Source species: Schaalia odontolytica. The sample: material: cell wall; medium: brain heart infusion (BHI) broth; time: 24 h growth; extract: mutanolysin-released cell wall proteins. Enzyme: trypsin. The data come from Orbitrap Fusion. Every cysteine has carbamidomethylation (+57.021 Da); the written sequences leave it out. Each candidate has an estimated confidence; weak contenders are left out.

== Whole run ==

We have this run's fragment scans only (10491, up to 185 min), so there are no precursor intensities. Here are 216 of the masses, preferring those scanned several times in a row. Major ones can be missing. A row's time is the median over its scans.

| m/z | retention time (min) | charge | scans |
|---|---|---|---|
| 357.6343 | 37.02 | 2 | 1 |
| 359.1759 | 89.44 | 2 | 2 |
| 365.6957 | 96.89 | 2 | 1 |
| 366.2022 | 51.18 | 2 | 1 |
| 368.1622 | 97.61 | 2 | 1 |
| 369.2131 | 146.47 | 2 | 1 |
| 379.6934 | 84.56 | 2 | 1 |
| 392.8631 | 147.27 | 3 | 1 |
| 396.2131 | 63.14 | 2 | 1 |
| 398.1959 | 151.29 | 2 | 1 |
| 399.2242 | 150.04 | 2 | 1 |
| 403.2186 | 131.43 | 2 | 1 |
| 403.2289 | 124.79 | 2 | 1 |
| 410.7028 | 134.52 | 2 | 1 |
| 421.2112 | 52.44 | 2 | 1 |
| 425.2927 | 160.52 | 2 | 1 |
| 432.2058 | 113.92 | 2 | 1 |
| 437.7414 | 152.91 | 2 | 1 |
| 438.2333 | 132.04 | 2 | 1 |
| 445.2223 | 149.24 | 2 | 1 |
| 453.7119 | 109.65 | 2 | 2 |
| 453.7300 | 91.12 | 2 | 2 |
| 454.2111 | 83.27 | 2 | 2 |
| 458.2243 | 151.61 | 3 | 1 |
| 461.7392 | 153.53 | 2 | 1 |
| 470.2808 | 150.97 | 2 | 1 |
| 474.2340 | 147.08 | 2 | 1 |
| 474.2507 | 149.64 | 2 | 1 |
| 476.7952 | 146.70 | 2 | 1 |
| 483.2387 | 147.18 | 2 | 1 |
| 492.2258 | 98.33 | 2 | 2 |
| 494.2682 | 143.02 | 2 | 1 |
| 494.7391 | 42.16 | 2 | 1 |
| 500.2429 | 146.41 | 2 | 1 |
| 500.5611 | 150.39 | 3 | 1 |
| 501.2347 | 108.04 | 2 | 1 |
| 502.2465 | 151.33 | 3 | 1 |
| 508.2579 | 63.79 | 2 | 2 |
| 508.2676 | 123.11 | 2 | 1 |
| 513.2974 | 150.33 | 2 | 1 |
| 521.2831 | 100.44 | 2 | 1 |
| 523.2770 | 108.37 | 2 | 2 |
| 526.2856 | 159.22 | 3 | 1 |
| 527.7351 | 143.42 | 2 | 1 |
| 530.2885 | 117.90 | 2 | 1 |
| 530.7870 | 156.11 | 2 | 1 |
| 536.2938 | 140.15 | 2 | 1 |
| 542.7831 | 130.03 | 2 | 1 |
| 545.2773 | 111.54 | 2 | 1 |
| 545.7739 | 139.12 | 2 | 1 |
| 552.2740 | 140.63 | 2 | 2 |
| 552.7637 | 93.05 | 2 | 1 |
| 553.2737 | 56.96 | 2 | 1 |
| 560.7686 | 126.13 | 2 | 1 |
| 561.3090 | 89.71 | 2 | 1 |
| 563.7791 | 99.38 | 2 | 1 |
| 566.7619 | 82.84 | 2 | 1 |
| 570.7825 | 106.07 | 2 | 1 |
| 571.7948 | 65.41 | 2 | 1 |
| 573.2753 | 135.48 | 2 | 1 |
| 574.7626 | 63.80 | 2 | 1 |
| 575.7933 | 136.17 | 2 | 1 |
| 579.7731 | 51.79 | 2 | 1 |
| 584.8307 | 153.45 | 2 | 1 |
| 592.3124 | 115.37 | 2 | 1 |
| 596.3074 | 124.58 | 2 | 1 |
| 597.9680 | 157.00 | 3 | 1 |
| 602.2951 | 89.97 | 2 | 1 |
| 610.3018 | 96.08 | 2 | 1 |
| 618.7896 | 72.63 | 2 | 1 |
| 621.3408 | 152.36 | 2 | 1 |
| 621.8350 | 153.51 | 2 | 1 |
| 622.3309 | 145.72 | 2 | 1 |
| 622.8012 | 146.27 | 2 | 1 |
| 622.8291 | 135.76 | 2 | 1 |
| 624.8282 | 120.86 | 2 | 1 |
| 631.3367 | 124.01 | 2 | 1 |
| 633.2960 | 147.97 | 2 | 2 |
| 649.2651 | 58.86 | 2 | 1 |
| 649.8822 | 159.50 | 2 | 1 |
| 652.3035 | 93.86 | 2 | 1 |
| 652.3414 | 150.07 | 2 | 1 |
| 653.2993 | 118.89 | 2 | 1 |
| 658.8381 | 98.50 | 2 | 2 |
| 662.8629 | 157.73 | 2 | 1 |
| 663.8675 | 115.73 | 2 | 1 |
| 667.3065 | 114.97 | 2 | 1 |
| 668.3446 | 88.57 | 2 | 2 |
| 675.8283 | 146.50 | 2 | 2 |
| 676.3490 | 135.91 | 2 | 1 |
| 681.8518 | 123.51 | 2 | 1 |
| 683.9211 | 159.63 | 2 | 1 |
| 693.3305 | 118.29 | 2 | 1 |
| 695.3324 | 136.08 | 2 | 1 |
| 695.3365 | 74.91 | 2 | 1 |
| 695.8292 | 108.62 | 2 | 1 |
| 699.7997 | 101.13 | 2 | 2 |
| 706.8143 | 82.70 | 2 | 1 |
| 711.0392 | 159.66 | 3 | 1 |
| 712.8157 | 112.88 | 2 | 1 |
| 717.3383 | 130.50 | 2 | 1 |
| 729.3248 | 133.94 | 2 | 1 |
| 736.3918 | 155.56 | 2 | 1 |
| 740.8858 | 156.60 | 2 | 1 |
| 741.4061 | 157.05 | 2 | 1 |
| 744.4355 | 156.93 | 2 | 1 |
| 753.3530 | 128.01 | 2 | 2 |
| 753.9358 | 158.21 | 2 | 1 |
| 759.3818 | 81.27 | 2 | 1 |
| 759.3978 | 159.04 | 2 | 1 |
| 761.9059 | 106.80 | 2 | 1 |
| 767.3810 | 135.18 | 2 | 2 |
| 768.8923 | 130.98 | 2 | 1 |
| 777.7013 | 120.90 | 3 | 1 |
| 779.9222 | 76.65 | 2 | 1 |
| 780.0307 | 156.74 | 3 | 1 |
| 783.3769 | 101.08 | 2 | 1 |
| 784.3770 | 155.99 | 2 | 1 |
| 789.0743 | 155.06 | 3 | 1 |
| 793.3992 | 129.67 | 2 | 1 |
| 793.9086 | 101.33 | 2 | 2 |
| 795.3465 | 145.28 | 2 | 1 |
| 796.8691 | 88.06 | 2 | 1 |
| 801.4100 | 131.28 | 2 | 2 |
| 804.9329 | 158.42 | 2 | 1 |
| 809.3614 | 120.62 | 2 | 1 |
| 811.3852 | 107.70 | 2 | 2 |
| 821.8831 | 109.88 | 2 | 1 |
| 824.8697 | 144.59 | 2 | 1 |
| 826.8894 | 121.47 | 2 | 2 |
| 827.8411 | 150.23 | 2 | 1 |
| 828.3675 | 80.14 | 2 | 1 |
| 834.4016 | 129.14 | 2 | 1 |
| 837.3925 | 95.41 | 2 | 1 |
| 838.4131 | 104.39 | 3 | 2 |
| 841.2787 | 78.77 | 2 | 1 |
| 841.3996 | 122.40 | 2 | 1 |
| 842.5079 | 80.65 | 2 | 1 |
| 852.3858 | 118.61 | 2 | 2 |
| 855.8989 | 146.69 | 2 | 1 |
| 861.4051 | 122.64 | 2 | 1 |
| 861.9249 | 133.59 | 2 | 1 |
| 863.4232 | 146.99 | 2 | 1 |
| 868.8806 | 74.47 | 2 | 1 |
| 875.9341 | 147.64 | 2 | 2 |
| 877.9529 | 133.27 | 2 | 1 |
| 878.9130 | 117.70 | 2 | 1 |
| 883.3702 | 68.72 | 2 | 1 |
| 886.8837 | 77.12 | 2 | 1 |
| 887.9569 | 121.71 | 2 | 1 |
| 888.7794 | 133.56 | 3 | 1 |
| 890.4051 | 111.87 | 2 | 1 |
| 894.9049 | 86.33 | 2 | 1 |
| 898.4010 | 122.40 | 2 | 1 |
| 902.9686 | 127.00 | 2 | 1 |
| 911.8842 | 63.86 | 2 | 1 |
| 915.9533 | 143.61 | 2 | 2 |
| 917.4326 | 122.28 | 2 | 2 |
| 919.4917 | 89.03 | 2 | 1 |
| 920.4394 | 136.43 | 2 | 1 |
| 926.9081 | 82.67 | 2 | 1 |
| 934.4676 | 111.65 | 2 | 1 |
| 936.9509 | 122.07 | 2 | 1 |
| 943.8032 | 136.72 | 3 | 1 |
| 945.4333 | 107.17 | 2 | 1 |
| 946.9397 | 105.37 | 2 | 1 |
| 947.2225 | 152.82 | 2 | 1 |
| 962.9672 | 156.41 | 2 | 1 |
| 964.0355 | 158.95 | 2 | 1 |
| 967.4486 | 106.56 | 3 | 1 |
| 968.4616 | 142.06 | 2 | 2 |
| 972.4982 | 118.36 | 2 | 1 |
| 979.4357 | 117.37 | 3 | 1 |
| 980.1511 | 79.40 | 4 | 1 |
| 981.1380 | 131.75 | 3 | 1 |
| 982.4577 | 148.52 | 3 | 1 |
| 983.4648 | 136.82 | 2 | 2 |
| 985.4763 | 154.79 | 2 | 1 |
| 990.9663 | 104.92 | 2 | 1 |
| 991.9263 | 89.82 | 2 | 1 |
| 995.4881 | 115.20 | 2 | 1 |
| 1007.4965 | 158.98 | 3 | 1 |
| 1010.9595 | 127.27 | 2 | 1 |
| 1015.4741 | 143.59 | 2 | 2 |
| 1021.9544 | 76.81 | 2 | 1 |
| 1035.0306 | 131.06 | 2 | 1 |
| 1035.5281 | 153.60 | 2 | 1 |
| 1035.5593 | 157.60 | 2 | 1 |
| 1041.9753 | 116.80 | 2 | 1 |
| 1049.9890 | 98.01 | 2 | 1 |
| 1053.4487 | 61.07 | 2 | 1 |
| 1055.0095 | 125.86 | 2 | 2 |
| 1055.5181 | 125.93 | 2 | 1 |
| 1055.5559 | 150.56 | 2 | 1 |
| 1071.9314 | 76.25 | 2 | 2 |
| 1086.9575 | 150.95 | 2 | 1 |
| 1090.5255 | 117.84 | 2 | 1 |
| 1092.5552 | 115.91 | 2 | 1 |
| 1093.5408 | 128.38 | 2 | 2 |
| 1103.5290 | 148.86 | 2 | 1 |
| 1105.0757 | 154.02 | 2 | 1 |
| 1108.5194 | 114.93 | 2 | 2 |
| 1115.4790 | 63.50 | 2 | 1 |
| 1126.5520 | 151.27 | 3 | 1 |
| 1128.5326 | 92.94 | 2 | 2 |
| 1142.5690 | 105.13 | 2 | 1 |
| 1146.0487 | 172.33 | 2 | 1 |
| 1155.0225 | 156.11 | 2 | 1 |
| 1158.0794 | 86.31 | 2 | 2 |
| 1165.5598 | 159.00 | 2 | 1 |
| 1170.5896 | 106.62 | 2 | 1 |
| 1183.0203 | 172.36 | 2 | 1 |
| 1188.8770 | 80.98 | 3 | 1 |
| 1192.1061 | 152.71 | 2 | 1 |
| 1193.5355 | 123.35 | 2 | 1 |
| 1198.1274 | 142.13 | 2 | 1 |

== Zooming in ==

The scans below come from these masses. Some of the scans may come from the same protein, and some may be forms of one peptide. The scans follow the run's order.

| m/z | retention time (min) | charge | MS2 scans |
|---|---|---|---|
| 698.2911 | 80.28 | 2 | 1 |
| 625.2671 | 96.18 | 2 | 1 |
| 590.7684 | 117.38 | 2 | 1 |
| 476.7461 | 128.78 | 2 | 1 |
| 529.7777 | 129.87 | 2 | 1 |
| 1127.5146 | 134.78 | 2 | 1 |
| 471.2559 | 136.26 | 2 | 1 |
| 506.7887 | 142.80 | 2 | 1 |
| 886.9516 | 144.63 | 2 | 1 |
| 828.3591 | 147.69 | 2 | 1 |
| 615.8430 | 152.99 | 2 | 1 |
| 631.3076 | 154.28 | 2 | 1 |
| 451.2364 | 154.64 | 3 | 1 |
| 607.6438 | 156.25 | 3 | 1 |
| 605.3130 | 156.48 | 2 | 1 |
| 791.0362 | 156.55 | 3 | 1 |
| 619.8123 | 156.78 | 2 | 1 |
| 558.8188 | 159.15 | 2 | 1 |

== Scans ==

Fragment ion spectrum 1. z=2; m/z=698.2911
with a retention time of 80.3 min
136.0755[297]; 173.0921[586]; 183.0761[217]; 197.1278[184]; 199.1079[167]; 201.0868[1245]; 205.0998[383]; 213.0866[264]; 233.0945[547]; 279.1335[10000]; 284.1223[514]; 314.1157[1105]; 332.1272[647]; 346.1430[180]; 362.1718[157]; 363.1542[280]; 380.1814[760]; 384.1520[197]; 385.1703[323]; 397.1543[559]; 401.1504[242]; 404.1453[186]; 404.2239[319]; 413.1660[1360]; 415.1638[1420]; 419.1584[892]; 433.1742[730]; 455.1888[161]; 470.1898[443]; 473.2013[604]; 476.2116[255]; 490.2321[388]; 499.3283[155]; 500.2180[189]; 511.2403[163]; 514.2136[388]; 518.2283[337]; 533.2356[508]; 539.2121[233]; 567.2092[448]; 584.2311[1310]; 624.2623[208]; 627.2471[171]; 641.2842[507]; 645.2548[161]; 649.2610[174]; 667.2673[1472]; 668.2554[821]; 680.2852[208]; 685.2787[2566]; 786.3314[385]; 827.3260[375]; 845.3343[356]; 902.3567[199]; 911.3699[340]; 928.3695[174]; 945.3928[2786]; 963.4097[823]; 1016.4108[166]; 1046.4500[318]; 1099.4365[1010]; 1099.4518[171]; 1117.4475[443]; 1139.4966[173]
Labelled peaks: {"279.13": "y2 +PY", "380.18": "y3 +T", "680.29": "y6 +EGN", "963.41": "y9 +PDA", "201.09": "b2 +EA", "332.13": "b3 +M", "433.17": "b4 +T", "645.25": "b6 +PD", "845.33": "b8 +AE", "902.36": "b9 +G", "1117.45": "b11 +NT", "362.17": "y3-H2O", "476.21": "y4-H2O", "533.24": "y5-H2O", "945.39": "y9-H2O", "1046.45": "y10-H2O", "183.08": "b2-H2O", "314.12": "b3-H2O", "415.16": "b4-H2O", "627.25": "b6-H2O", "827.33": "b8-H2O", "1099.44": "b11-H2O", "173.09": "a2", "199.11": "TP internal", "205.10": "MT-CO internal", "213.09": "PD internal", "233.09": "MT internal", "284.12": "PDA internal", "385.17": "TPDA internal", "413.17": "PDAE internal", "470.19": "PDAEG internal", "584.23": "PDAEGN internal", "136.08": "imm Y"}
Shortlist:
1. EAMTPDAEGNTPY (confidence 99%)
Source protein: Alpha-D-glucose phosphate-specific phosphoglucomutase (FOC40_01995, A0A857A8E2)

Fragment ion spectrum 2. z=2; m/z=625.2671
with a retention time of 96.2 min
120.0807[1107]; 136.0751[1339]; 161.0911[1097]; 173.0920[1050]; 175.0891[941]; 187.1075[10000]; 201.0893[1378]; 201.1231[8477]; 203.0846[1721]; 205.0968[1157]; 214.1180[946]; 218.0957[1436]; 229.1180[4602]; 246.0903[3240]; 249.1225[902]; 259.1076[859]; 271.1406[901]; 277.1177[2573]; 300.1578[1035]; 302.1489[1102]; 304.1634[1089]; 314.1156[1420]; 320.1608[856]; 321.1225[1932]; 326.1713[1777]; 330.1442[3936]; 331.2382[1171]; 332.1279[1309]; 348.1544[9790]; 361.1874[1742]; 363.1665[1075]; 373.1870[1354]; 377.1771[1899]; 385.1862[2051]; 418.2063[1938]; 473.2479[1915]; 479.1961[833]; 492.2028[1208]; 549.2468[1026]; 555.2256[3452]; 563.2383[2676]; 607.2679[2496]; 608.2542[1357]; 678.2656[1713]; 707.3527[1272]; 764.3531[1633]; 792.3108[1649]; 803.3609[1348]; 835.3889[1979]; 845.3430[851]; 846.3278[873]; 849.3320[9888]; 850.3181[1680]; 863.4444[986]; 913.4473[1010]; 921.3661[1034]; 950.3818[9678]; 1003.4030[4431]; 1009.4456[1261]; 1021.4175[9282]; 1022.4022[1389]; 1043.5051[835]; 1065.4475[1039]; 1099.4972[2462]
Labelled peaks: {"377.18": "y3 +SDR", "492.20": "y4 +D", "563.24": "y5 +A", "678.27": "y6 +D", "792.31": "y7 +N", "849.33": "y8 +G", "950.38": "y9 +T", "1021.42": "y10 +A", "229.12": "b2 +DI", "300.16": "b3 +A", "1003.40": "y10-H2O", "201.12": "a2"}
Shortlist:
1. DIATGNDADSDR (confidence 99%)
Source protein: Alpha-D-glucose phosphate-specific phosphoglucomutase (FOC40_01995, A0A857A8E2)

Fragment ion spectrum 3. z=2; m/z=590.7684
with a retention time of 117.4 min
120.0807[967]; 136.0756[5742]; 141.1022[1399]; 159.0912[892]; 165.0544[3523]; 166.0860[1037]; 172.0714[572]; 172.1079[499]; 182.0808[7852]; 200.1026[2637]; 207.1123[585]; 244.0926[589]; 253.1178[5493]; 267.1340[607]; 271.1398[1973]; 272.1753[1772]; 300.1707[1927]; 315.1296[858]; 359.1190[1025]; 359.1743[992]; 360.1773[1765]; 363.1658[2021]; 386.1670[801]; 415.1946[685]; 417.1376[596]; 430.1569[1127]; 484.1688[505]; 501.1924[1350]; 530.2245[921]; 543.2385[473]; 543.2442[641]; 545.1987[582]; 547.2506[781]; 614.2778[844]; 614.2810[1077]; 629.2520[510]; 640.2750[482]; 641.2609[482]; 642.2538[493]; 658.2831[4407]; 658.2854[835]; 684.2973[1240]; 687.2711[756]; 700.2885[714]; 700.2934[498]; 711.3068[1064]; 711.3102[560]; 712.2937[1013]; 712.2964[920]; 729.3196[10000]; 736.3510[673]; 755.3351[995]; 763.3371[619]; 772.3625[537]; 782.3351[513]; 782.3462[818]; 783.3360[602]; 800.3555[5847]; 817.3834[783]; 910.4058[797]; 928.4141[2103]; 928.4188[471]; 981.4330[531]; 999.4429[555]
Labelled peaks: none made
Shortlist: no reliable match

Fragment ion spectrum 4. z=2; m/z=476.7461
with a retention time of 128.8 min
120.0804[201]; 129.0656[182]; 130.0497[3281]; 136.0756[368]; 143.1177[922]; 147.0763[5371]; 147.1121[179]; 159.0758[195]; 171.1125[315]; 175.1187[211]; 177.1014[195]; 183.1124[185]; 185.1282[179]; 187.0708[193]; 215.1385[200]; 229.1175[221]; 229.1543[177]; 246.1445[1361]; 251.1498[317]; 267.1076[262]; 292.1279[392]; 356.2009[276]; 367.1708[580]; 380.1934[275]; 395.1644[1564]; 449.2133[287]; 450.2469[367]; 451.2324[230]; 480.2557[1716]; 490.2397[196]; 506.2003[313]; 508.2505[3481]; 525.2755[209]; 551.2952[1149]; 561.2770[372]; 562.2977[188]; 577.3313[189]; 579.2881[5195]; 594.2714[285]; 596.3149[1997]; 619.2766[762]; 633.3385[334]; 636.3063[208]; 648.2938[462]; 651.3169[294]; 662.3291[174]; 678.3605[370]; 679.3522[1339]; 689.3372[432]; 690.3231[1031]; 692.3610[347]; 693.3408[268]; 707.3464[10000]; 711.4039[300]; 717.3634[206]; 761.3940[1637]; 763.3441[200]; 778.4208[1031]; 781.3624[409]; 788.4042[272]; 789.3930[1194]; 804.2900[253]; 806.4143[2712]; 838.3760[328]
Labelled peaks: {"147.08": "y1 +Q", "246.14": "y2 +V", "129.07": "b2 +GA", "395.16": "b4 +EH", "508.25": "b5 +L", "579.29": "b6 +A", "707.35": "b7 +Q", "806.41": "b8 +V", "130.05": "y1-NH3", "229.12": "y2-NH3", "678.36": "y6-NH3", "490.24": "b5-H2O", "561.28": "b6-H2O", "689.34": "b7-H2O", "690.32": "b7-NH3", "788.40": "b8-H2O", "789.39": "b8-NH3", "367.17": "a4", "480.26": "a5", "551.30": "a6", "679.35": "a7", "778.42": "a8", "185.13": "LA internal", "251.15": "HL internal", "267.11": "EH internal", "380.19": "EHL internal", "450.25": "HLAQ internal", "451.23": "AEHL internal"}
Shortlist:
1. GAEHLAQVQ (confidence 99%)
Source protein: Alpha-D-glucose phosphate-specific phosphoglucomutase (FOC40_01995, A0A857A8E2)

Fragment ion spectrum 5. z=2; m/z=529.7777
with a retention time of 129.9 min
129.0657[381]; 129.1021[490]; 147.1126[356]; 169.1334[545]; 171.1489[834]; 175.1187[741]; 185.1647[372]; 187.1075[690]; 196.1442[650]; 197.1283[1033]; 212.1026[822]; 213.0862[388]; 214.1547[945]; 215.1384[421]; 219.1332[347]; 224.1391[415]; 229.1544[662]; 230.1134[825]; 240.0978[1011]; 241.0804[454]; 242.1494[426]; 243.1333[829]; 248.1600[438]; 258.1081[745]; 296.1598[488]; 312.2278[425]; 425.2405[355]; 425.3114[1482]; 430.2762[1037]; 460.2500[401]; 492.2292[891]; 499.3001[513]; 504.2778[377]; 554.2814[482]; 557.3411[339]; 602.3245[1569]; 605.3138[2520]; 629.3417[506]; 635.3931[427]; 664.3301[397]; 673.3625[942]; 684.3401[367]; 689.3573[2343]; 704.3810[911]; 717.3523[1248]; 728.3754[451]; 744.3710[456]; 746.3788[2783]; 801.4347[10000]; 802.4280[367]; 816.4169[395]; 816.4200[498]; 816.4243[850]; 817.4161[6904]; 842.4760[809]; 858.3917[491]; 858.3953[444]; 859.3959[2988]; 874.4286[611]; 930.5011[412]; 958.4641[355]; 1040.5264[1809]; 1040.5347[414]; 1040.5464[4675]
Labelled peaks: {"175.12": "y1 +R", "430.28": "y4 +IAA", "602.32": "y6 +GD", "689.36": "y7 +S", "746.38": "y8 +G", "817.42": "y9 +A", "930.50": "y10 +L", "242.15": "b2 +QL", "224.14": "b2-H2O", "296.16": "b3-NH3", "214.15": "a2"}
Shortlist:
1. QLAGSGDIAAR (confidence 90%)
Source protein: Peptidase M20 dimerisation domain-containing protein (APY09_07005, A0A0V8RT90)

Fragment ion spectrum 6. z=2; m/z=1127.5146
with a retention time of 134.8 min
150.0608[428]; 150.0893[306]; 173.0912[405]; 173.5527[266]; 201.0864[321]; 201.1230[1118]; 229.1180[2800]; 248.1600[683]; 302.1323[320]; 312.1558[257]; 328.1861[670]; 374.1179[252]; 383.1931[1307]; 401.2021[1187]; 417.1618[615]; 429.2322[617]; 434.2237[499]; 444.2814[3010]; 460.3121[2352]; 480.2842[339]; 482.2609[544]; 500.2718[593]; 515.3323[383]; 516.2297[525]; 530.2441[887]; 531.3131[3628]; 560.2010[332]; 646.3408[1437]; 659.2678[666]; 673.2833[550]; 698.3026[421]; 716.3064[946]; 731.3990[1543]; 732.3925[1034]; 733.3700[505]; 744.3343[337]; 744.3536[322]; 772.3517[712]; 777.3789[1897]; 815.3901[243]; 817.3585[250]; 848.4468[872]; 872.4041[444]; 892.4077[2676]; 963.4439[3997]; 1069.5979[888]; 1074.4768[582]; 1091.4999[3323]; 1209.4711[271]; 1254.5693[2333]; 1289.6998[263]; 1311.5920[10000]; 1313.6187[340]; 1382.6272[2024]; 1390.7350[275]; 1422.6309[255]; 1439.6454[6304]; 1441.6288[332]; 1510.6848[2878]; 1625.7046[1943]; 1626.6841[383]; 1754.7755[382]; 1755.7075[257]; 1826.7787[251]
Labelled peaks: {"248.16": "y2 +TK", "444.28": "y4 +PV", "531.31": "y5 +S", "646.34": "y6 +D", "777.38": "y7 +M", "892.41": "y8 +D", "963.44": "y9 +A", "1091.50": "y10 +Q", "1254.57": "y11 +Y", "1311.59": "y12 +G", "1382.63": "y13 +A", "1439.65": "y14 +G", "1510.68": "y15 +A", "1625.70": "y16 +D", "229.12": "b2 +VE", "328.19": "b3 +V", "429.23": "b4 +T", "500.27": "b5 +A", "744.33": "b7 +ED", "872.40": "b9 +AG", "1074.48": "y10-NH3", "1422.63": "y14-NH3", "482.26": "b5-H2O", "201.12": "a2", "173.09": "TA internal", "201.09": "AE internal", "302.13": "TAE internal", "401.20": "EVTA internal", "417.16": "TAED internal"}
Shortlist:
1. VEVTAEDAGAGYQADMDSPVTK (confidence 99%)
Source protein: Peptidase M20 dimerisation domain-containing protein (APY09_07005, A0A0V8RT90)

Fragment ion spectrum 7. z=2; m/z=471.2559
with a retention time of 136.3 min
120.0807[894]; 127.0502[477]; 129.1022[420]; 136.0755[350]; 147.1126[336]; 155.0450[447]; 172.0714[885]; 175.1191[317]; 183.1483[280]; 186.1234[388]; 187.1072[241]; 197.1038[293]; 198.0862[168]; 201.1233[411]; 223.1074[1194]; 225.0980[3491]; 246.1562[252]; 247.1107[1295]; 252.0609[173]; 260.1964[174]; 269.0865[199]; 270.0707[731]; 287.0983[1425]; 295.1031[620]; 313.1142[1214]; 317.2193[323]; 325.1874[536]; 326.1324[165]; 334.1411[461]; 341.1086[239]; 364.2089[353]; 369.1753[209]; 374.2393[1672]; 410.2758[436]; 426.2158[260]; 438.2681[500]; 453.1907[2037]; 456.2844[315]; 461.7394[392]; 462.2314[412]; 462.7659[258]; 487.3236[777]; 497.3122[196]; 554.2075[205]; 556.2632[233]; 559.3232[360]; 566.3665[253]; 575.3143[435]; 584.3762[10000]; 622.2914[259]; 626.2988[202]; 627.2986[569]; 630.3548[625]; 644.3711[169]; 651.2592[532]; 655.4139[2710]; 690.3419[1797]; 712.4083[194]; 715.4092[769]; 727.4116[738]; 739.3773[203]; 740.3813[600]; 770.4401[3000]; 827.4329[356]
Labelled peaks: {"147.11": "y1 +K", "260.20": "y2 +L", "317.22": "y3 +G", "374.24": "y4 +G", "487.32": "y5 +I", "584.38": "y6 +P", "655.41": "y7 +A", "770.44": "y8 +D", "172.07": "b2 +GN", "287.10": "b3 +D", "129.10": "y1-H2O", "155.05": "b2-NH3", "269.09": "b3-H2O", "270.07": "b3-NH3", "341.11": "b4-NH3", "325.19": "PIGG internal", "438.27": "PIGGL internal"}
Shortlist:
1. GNDAPIGGLK (confidence 99%)
Source protein: Alpha-D-glucose phosphate-specific phosphoglucomutase (FOC40_01995, A0A857A8E2)

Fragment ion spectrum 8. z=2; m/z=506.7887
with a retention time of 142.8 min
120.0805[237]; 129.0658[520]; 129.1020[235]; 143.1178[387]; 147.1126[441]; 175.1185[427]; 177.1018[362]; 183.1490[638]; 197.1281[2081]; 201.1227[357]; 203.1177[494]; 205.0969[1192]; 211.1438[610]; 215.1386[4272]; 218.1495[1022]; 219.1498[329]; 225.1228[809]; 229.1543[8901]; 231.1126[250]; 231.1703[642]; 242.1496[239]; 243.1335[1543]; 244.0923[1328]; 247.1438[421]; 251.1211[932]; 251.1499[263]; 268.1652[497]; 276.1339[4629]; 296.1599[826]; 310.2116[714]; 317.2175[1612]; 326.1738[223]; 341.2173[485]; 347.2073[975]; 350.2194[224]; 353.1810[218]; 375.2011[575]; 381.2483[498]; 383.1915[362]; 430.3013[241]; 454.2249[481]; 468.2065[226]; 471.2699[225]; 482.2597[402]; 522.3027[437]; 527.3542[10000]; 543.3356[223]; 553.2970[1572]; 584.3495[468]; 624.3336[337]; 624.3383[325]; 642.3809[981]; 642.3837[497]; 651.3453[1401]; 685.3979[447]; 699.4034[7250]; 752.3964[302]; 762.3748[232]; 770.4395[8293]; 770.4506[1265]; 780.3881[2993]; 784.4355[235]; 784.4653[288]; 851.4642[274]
Labelled peaks: {"147.11": "y1 +K", "218.15": "y2 +A", "317.22": "y3 +V", "430.30": "y4 +I", "527.35": "y5 +P", "642.38": "y6 +D", "699.40": "y7 +G", "770.44": "y8 +A", "243.13": "b2 +EL", "129.10": "y1-H2O", "201.12": "y2-NH3", "225.12": "b2-H2O", "296.16": "b3-H2O", "353.18": "b4-H2O", "468.21": "b5-H2O", "215.14": "a2", "129.07": "AG internal", "183.15": "PI-CO internal", "211.14": "PI internal", "242.15": "LAG internal", "244.09": "AGD internal", "310.21": "PIV internal", "381.25": "PIVA internal", "383.19": "GDPI internal"}
Shortlist:
1. ELAGDPIVAK (confidence 99%)
Source protein: Alpha-D-glucose phosphate-specific phosphoglucomutase (FOC40_01995, A0A857A8E2)

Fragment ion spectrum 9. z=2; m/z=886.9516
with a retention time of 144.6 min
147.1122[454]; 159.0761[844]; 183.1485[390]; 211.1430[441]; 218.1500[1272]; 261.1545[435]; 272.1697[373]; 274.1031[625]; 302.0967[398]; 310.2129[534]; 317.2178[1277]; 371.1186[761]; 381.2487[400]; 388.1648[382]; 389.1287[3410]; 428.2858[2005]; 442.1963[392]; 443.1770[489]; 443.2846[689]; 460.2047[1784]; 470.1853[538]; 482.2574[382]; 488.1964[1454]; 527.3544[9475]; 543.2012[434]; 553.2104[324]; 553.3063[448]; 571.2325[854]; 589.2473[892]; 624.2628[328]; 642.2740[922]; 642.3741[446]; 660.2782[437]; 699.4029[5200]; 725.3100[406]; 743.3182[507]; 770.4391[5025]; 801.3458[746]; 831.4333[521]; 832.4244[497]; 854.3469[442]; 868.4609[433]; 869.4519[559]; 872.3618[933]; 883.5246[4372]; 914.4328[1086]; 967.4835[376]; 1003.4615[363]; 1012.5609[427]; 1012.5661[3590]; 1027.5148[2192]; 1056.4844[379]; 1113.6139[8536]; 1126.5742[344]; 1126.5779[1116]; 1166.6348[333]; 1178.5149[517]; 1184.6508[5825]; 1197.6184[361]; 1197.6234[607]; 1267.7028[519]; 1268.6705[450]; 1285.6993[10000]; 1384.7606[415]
Compared with scan 8, the neutral mass is about 760.33 Da heavier. The peaks in common include that scan's y1, y2, y3, y5, y7 and y8. Shifted by that mass: scan 8's b2 to 1003.46 (b10 here).
Labelled peaks: {"147.11": "y1 +K", "218.15": "y2 +A", "317.22": "y3 +V", "527.35": "y5 +PI", "699.40": "y7 +GD", "770.44": "y8 +A", "883.52": "y9 +L", "1012.57": "y10 +E", "1113.61": "y11 +T", "1184.65": "y12 +A", "1285.70": "y13 +T", "1384.76": "y14 +V", "159.08": "b2 +SA", "274.10": "b3 +D", "389.13": "b4 +D", "488.20": "b5 +V", "589.25": "b6 +T", "660.28": "b7 +A", "1003.46": "b10 +TEL", "1166.63": "y12-H2O", "1268.67": "y13-NH3", "371.12": "b4-H2O", "470.19": "b5-H2O", "571.23": "b6-H2O", "642.27": "b7-H2O", "743.32": "b8-H2O", "872.36": "b9-H2O", "1056.48": "b11-H2O", "460.20": "a5", "183.15": "PI-CO internal", "211.14": "PI internal", "302.10": "ADD internal", "310.21": "PIV internal", "381.25": "PIVA internal"}
Shortlist:
1. SADDVTATELAGDPIVAK (confidence 99%)
Source protein: Alpha-D-glucose phosphate-specific phosphoglucomutase (FOC40_01995, A0A857A8E2)

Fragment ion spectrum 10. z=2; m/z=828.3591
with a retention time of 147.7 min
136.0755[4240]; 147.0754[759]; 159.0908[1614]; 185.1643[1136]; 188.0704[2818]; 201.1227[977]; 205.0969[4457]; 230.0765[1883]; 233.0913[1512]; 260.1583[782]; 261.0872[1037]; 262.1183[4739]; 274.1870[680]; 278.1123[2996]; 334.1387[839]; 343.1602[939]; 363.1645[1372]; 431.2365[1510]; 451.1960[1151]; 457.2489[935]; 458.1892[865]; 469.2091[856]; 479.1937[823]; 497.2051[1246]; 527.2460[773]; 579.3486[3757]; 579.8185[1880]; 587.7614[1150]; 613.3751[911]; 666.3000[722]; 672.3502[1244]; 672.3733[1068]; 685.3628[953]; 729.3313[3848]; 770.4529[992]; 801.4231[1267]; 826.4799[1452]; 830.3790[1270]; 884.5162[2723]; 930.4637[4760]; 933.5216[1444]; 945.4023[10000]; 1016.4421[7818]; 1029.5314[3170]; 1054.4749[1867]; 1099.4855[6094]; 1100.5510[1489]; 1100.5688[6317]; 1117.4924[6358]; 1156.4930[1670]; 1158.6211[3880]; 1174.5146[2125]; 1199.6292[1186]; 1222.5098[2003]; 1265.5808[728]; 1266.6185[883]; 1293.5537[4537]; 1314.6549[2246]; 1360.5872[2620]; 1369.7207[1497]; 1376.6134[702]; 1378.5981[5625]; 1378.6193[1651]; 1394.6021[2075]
Labelled peaks: {"205.10": "y1 +W", "262.12": "y2 +G", "363.16": "y3 +T", "1378.60": "y14", "278.11": "b2 +YN", "666.30": "b6", "1222.51": "b12", "1293.55": "b13 +A", "1394.60": "b14 +T", "1360.59": "y14-H2O", "261.09": "b2-NH3", "136.08": "imm Y", "159.09": "imm W"}
Shortlist:
1. YNPPHGGPADTDATGW (confidence 90%)
Source protein: Alpha-D-glucose phosphate-specific phosphoglucomutase (FOC40_01995, A0A857A8E2)

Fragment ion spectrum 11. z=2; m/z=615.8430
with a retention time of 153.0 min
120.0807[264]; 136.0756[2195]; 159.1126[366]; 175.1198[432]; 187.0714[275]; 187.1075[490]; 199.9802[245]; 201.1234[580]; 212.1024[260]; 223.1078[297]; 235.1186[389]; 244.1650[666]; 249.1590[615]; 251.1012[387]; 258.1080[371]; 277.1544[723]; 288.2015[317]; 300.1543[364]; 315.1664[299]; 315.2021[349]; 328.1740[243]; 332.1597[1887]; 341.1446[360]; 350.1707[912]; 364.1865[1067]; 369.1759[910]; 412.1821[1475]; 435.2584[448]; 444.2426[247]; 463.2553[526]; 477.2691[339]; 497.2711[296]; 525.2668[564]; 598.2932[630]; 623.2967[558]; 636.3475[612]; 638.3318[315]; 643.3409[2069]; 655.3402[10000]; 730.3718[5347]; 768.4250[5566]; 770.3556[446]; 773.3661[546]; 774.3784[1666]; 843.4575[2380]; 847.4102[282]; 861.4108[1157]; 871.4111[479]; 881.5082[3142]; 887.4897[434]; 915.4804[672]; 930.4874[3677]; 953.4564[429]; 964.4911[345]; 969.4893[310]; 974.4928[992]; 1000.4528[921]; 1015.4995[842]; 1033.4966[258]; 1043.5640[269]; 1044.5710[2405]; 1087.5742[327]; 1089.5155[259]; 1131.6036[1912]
Labelled peaks: {"244.17": "y2 +PK", "315.20": "y3 +A", "444.24": "y4 +E", "655.34": "y6 +PN", "328.17": "y6++", "768.43": "y7 +L", "881.51": "y8 +L", "1044.57": "y9 +Y", "1131.60": "y10 +S", "187.11": "b2 +VS", "350.17": "b3 +Y", "463.26": "b4 +L", "332.16": "b3-H2O", "159.11": "a2", "435.26": "a4", "212.10": "PN internal", "223.11": "SY-CO internal", "249.16": "YL-CO internal", "251.10": "SY internal", "277.15": "YL internal", "341.14": "PNE internal", "364.19": "SYL internal", "412.18": "PNEA internal", "477.27": "SYLL internal", "136.08": "imm Y"}
Shortlist:
1. VSYLLPNEAPK (confidence 99%)
Source protein: Collagen-binding protein (APY09_01955, A0A0V8RYL5)

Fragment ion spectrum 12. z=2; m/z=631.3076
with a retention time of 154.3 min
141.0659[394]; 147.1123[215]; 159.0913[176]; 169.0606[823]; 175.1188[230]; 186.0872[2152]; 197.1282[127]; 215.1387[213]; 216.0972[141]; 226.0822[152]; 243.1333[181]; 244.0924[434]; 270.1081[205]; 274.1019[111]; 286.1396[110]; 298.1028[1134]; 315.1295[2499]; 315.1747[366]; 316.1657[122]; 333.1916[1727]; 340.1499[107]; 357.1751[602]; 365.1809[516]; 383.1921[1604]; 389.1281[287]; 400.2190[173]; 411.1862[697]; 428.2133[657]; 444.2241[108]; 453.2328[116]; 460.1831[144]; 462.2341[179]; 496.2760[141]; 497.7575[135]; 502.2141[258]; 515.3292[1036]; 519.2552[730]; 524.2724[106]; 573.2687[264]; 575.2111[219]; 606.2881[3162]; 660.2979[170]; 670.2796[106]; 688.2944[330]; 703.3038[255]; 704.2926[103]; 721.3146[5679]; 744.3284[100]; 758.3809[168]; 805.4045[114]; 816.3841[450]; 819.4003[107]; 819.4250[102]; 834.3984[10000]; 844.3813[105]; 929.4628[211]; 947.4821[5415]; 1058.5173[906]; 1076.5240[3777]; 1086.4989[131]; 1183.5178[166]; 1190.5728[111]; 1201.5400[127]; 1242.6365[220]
Labelled peaks: {"147.11": "y1 +K", "333.19": "y2 +W", "462.23": "y3 +E", "519.26": "y4 +G", "606.29": "y5 +S", "721.31": "y6 +D", "834.40": "y7 +L", "947.48": "y8 +L", "1076.52": "y9 +E", "1190.57": "y10 +N", "186.09": "b2 +AN", "315.13": "b3 +E", "428.21": "b4 +L", "316.17": "y2-NH3", "444.22": "y3-H2O", "703.30": "y6-H2O", "704.29": "y6-NH3", "816.38": "y7-H2O", "929.46": "y8-H2O", "1058.52": "y9-H2O", "169.06": "b2-NH3", "298.10": "b3-NH3", "411.19": "b4-NH3", "524.27": "b5-NH3", "400.22": "a4", "215.14": "EL-CO internal", "216.10": "NE-CO internal", "226.08": "NE-H2O internal", "243.13": "EL internal", "244.09": "NE internal", "274.10": "SGE internal", "357.18": "NEL internal", "389.13": "DSGE internal", "460.18": "SGEW internal", "159.09": "imm W"}
Shortlist:
1. ANELLDSGEWK (confidence 99%)
Source protein: Alpha-D-glucose phosphate-specific phosphoglucomutase (FOC40_01995, A0A857A8E2)

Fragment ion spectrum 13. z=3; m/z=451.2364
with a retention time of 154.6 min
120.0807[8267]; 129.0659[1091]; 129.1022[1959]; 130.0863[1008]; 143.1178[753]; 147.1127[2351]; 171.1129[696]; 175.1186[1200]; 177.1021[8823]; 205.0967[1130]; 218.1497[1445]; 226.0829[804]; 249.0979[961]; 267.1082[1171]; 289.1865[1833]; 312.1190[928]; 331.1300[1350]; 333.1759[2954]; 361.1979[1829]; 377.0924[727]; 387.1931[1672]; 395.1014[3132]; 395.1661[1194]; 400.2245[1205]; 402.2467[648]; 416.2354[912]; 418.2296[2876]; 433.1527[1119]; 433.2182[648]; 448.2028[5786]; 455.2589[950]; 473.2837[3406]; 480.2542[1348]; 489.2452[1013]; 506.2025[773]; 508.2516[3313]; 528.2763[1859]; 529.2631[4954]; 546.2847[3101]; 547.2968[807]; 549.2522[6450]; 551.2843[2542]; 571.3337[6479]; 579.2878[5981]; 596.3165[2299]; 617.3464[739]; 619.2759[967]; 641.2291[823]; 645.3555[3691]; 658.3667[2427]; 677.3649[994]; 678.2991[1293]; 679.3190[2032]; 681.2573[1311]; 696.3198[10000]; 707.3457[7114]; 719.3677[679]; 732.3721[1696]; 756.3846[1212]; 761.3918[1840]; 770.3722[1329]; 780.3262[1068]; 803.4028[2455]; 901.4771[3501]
Relative to scan 4, the neutral mass is about 399.21 Da heavier. The peaks in common include scan 4's b2, b4, b5, b6 and b7. Shifted by that mass: scan 4's y1 to 546.28 (y5 here), y2 to 645.36 (y6 here).
Labelled peaks: {"147.11": "y1 +K", "218.15": "y2 +A", "289.19": "y3 +A", "418.23": "y4 +E", "546.28": "y5 +Q", "645.36": "y6 +V", "129.07": "b2 +GA", "395.17": "b4 +EH", "508.25": "b5 +L", "579.29": "b6 +A", "707.35": "b7 +Q", "129.10": "y1-H2O", "130.09": "y1-NH3", "528.28": "y5-H2O", "529.26": "y5-NH3", "756.38": "y7-NH3", "480.25": "a5"}
Shortlist:
1. GAEHLAQVQEAAK (confidence 99%)
Source protein: Alpha-D-glucose phosphate-specific phosphoglucomutase (FOC40_01995, A0A857A8E2)

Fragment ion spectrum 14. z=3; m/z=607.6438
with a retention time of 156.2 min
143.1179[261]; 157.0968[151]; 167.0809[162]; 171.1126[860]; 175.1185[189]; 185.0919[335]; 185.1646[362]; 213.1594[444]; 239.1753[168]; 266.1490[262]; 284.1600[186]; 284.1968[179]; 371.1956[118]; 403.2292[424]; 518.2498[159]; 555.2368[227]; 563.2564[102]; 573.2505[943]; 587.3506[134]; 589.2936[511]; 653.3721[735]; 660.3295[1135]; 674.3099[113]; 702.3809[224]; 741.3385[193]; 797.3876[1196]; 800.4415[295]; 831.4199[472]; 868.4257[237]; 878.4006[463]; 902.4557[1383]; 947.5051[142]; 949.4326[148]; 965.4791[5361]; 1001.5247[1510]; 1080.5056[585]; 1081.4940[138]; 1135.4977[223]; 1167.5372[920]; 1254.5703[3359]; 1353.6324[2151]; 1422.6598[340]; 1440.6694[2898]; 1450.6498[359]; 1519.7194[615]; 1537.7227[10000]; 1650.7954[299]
Labelled peaks: {"175.12": "y1 +R", "403.23": "y3 +VE", "589.29": "y5 +AD", "660.33": "y6 +A", "797.39": "y7 +H", "868.43": "y8 +A", "965.48": "y9 +P", "1080.51": "y10 +D", "1167.54": "y11 +S", "1254.57": "y12 +S", "1353.63": "y13 +V", "1440.67": "y14 +S", "1537.72": "y15 +P", "1650.80": "y16 +I", "171.11": "b2 +VA", "284.20": "b3 +I", "1422.66": "y14-H2O", "1519.72": "y15-H2O", "143.12": "a2", "157.10": "PS-CO internal", "167.08": "PS-H2O internal", "185.09": "PS internal", "266.15": "PSV-H2O internal", "284.16": "PSV internal", "563.26": "PAHAAD internal", "573.25": "PSVSSD internal"}
Shortlist:
1. VAIPSVSSDPAHAADVER (confidence 99%)
Source protein: Peptidase M20 dimerisation domain-containing protein (APY09_07005, A0A0V8RT90)

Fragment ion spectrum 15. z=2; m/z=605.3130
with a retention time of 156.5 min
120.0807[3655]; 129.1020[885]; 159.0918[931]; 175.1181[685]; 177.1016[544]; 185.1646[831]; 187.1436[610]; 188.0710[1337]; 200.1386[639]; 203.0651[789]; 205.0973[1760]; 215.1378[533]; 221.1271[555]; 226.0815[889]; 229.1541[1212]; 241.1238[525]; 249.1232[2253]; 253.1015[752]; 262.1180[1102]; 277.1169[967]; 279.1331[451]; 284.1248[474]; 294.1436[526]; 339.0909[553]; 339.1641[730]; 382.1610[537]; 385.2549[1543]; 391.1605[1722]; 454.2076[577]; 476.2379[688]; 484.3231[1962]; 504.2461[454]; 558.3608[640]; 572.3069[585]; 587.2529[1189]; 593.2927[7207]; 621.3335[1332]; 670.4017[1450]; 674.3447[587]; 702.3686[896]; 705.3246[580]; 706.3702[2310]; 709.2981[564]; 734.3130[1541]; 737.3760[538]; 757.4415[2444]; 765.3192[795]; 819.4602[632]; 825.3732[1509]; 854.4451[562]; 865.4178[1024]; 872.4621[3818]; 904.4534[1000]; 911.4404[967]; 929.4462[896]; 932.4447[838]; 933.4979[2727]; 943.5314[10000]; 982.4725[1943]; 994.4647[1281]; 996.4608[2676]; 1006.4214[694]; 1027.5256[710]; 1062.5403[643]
Labelled peaks: {"593.29": "y5", "706.37": "y6 +L", "819.46": "y7 +L", "933.50": "y8 +N", "1062.54": "y9 +E", "277.12": "b2 +FE", "391.16": "b3 +N", "504.25": "b4 +L", "129.10": "y1-H2O", "249.12": "a2", "284.12": "PGE internal", "120.08": "imm F"}
Shortlist:
1. FENLLPGEYK (confidence 98%)
Source protein: Collagen-binding protein (APY09_01955, A0A0V8RYL5)

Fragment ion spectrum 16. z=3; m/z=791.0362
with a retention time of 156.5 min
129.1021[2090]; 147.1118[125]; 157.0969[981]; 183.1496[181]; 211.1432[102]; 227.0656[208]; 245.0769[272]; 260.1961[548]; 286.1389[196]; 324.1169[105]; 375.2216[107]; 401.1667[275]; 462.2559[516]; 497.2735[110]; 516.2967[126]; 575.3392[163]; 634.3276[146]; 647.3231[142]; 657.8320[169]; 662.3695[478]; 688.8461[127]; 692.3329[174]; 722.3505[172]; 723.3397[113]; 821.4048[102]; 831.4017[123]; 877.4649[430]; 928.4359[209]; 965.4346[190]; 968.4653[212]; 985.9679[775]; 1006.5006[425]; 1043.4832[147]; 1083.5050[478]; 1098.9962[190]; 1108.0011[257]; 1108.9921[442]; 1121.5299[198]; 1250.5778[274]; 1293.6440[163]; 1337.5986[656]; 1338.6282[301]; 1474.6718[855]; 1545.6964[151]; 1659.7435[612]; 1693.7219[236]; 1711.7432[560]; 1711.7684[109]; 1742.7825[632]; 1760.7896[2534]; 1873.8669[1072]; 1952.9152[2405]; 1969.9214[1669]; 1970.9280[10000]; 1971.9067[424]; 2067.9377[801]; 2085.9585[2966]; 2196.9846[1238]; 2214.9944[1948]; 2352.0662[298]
Labelled peaks: {"147.11": "y1 +K", "260.20": "y2 +L", "375.22": "y3 +D", "462.26": "y4 +S", "575.34": "y5 +I", "662.37": "y6 +S", "877.46": "y8 +SQ", "1006.50": "y9 +E", "1337.60": "y12 +SED", "1474.67": "y13 +H", "1545.70": "y14 +A", "1659.74": "y15 +N", "1760.79": "y16 +T", "1873.87": "y17 +L", "1970.93": "y18 +P", "985.97": "y18++", "2085.96": "y19 +D", "1043.48": "y19++", "2214.99": "y20 +E", "1108.00": "y20++", "157.10": "b2 +GV", "286.14": "b3 +E", "401.17": "b4 +D", "1121.53": "b11", "1250.58": "b12 +E", "1742.78": "y16-H2O", "928.44": "y17-H2O++", "1952.92": "y18-H2O", "2067.94": "y19-H2O", "2196.98": "y20-H2O", "1099.00": "y20-H2O++", "129.10": "a2", "183.15": "PL-CO internal", "211.14": "PL internal", "227.07": "ED-H2O internal", "245.08": "ED internal", "497.27": "PLTNA internal", "634.33": "PLTNAH internal"}
Shortlist:
1. GVEDPLTNAHSEDESQSISDLK (confidence 99%)
Source protein: Peptidase M20 dimerisation domain-containing protein (APY09_07005, A0A0V8RT90)

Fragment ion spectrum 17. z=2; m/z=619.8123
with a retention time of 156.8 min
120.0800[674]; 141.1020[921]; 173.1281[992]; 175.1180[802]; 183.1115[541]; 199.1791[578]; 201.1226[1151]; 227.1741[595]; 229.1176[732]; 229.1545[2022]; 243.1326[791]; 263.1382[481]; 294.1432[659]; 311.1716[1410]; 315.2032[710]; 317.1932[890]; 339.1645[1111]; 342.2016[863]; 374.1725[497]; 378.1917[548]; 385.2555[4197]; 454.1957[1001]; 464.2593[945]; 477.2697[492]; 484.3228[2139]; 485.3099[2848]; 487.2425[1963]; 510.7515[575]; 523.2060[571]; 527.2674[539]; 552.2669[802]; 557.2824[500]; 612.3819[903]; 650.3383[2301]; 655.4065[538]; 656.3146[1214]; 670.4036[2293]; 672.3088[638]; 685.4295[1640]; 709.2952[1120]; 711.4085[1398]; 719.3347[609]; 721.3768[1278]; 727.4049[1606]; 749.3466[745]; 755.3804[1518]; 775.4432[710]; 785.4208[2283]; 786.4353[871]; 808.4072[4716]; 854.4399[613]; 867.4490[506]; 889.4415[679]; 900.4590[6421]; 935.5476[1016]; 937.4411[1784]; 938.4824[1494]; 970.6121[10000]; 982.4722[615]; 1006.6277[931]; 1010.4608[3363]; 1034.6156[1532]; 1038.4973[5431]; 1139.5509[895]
Labelled peaks: {"175.12": "y1 +R", "317.19": "y3 +AA", "464.26": "y4 +F", "650.34": "y5 +W", "721.38": "y6 +A", "808.41": "y7 +S", "937.44": "y8 +E", "1038.50": "y9 +T", "1139.55": "y10 +T", "201.12": "b2 +VT", "510.75": "y9-H2O++", "183.11": "b2-H2O", "173.13": "a2", "120.08": "imm F"}
Shortlist:
1. VTTESAWFAAR (confidence 99%)
Source protein: Alpha-D-glucose phosphate-specific phosphoglucomutase (FOC40_01995, A0A857A8E2)

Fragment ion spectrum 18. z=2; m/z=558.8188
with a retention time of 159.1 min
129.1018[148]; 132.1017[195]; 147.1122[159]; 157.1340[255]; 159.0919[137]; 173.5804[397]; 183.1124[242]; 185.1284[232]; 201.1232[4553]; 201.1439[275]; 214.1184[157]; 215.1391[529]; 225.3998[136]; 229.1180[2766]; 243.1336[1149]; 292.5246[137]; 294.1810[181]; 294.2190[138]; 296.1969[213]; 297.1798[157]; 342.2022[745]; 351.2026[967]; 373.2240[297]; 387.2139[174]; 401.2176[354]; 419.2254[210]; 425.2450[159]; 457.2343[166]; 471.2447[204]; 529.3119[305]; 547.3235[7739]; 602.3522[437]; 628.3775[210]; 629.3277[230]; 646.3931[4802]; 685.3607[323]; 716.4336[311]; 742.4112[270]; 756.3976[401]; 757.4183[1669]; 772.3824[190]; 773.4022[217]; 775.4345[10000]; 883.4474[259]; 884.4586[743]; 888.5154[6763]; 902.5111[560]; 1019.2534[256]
Labelled peaks: {"147.11": "y1 +K", "294.18": "y2 +F", "351.20": "y3 +G", "547.32": "y5 +PV", "646.39": "y6 +V", "775.43": "y7 +E", "888.52": "y8 +I", "229.12": "b2 +DL", "342.20": "b3 +I", "471.24": "b4 +E", "129.10": "y1-H2O", "757.42": "y7-H2O", "201.12": "a2", "215.14": "IE-CO internal", "243.13": "IE internal", "296.20": "VPV internal", "401.22": "PVGF internal"}
Shortlist:
1. DLIEVPVGFK (confidence 99%)
Source protein: Alpha-D-glucose phosphate-specific phosphoglucomutase (FOC40_01995, A0A857A8E2)

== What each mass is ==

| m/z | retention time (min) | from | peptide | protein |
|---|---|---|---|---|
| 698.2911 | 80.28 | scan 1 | EAMTPDAEGNTPY | Alpha-D-glucose phosphate-specific phosphoglucomutase (A0A857A8E2) |
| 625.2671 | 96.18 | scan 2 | DIATGNDADSDR | Alpha-D-glucose phosphate-specific phosphoglucomutase (A0A857A8E2) |
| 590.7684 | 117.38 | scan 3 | unknown | - |
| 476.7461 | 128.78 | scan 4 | GAEHLAQVQ | Alpha-D-glucose phosphate-specific phosphoglucomutase (A0A857A8E2) |
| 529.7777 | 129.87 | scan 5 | QLAGSGDIAAR | Peptidase M20 dimerisation domain-containing protein (A0A0V8RT90) |
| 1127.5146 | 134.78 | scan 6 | VEVTAEDAGAGYQADMDSPVTK | Peptidase M20 dimerisation domain-containing protein (A0A0V8RT90) |
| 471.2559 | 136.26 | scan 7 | GNDAPIGGLK | Alpha-D-glucose phosphate-specific phosphoglucomutase (A0A857A8E2) |
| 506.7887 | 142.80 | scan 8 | ELAGDPIVAK | Alpha-D-glucose phosphate-specific phosphoglucomutase (A0A857A8E2) |
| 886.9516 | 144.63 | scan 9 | SADDVTATELAGDPIVAK | Alpha-D-glucose phosphate-specific phosphoglucomutase (A0A857A8E2) |
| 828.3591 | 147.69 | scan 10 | YNPPHGGPADTDATGW | Alpha-D-glucose phosphate-specific phosphoglucomutase (A0A857A8E2) |
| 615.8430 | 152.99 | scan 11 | VSYLLPNEAPK | Collagen-binding protein (A0A0V8RYL5) |
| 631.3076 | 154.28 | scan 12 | ANELLDSGEWK | Alpha-D-glucose phosphate-specific phosphoglucomutase (A0A857A8E2) |
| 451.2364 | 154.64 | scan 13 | GAEHLAQVQEAAK | Alpha-D-glucose phosphate-specific phosphoglucomutase (A0A857A8E2) |
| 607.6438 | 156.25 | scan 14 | VAIPSVSSDPAHAADVER | Peptidase M20 dimerisation domain-containing protein (A0A0V8RT90) |
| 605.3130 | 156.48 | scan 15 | FENLLPGEYK | Collagen-binding protein (A0A0V8RYL5) |
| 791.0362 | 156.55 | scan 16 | GVEDPLTNAHSEDESQSISDLK | Peptidase M20 dimerisation domain-containing protein (A0A0V8RT90) |
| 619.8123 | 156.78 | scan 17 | VTTESAWFAAR | Alpha-D-glucose phosphate-specific phosphoglucomutase (A0A857A8E2) |
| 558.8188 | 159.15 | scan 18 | DLIEVPVGFK | Alpha-D-glucose phosphate-specific phosphoglucomutase (A0A857A8E2) |

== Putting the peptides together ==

- Scans 1, 2, 4, 7, 8, 9, 10, 12, 13, 17 and 18: 11 peptides of Alpha-D-glucose phosphate-specific phosphoglucomutase (FOC40_01995, A0A857A8E2). These scans cover residues 162-177, 182-192, 298-322, 378-387, 477-494, 500-520 and 537-549 of its 558 residues.
- Scans 5, 6, 14 and 16: 4 peptides of Peptidase M20 dimerisation domain-containing protein (APY09_07005, A0A0V8RT90). These scans cover residues 20-37, 272-282, 345-366 and 408-429 of its 445 residues.
- Scans 11 and 15: 2 peptides of Collagen-binding protein (APY09_01955, A0A0V8RYL5). These scans cover residues 1005-1015 and 1987-1996 of its 2459 residues.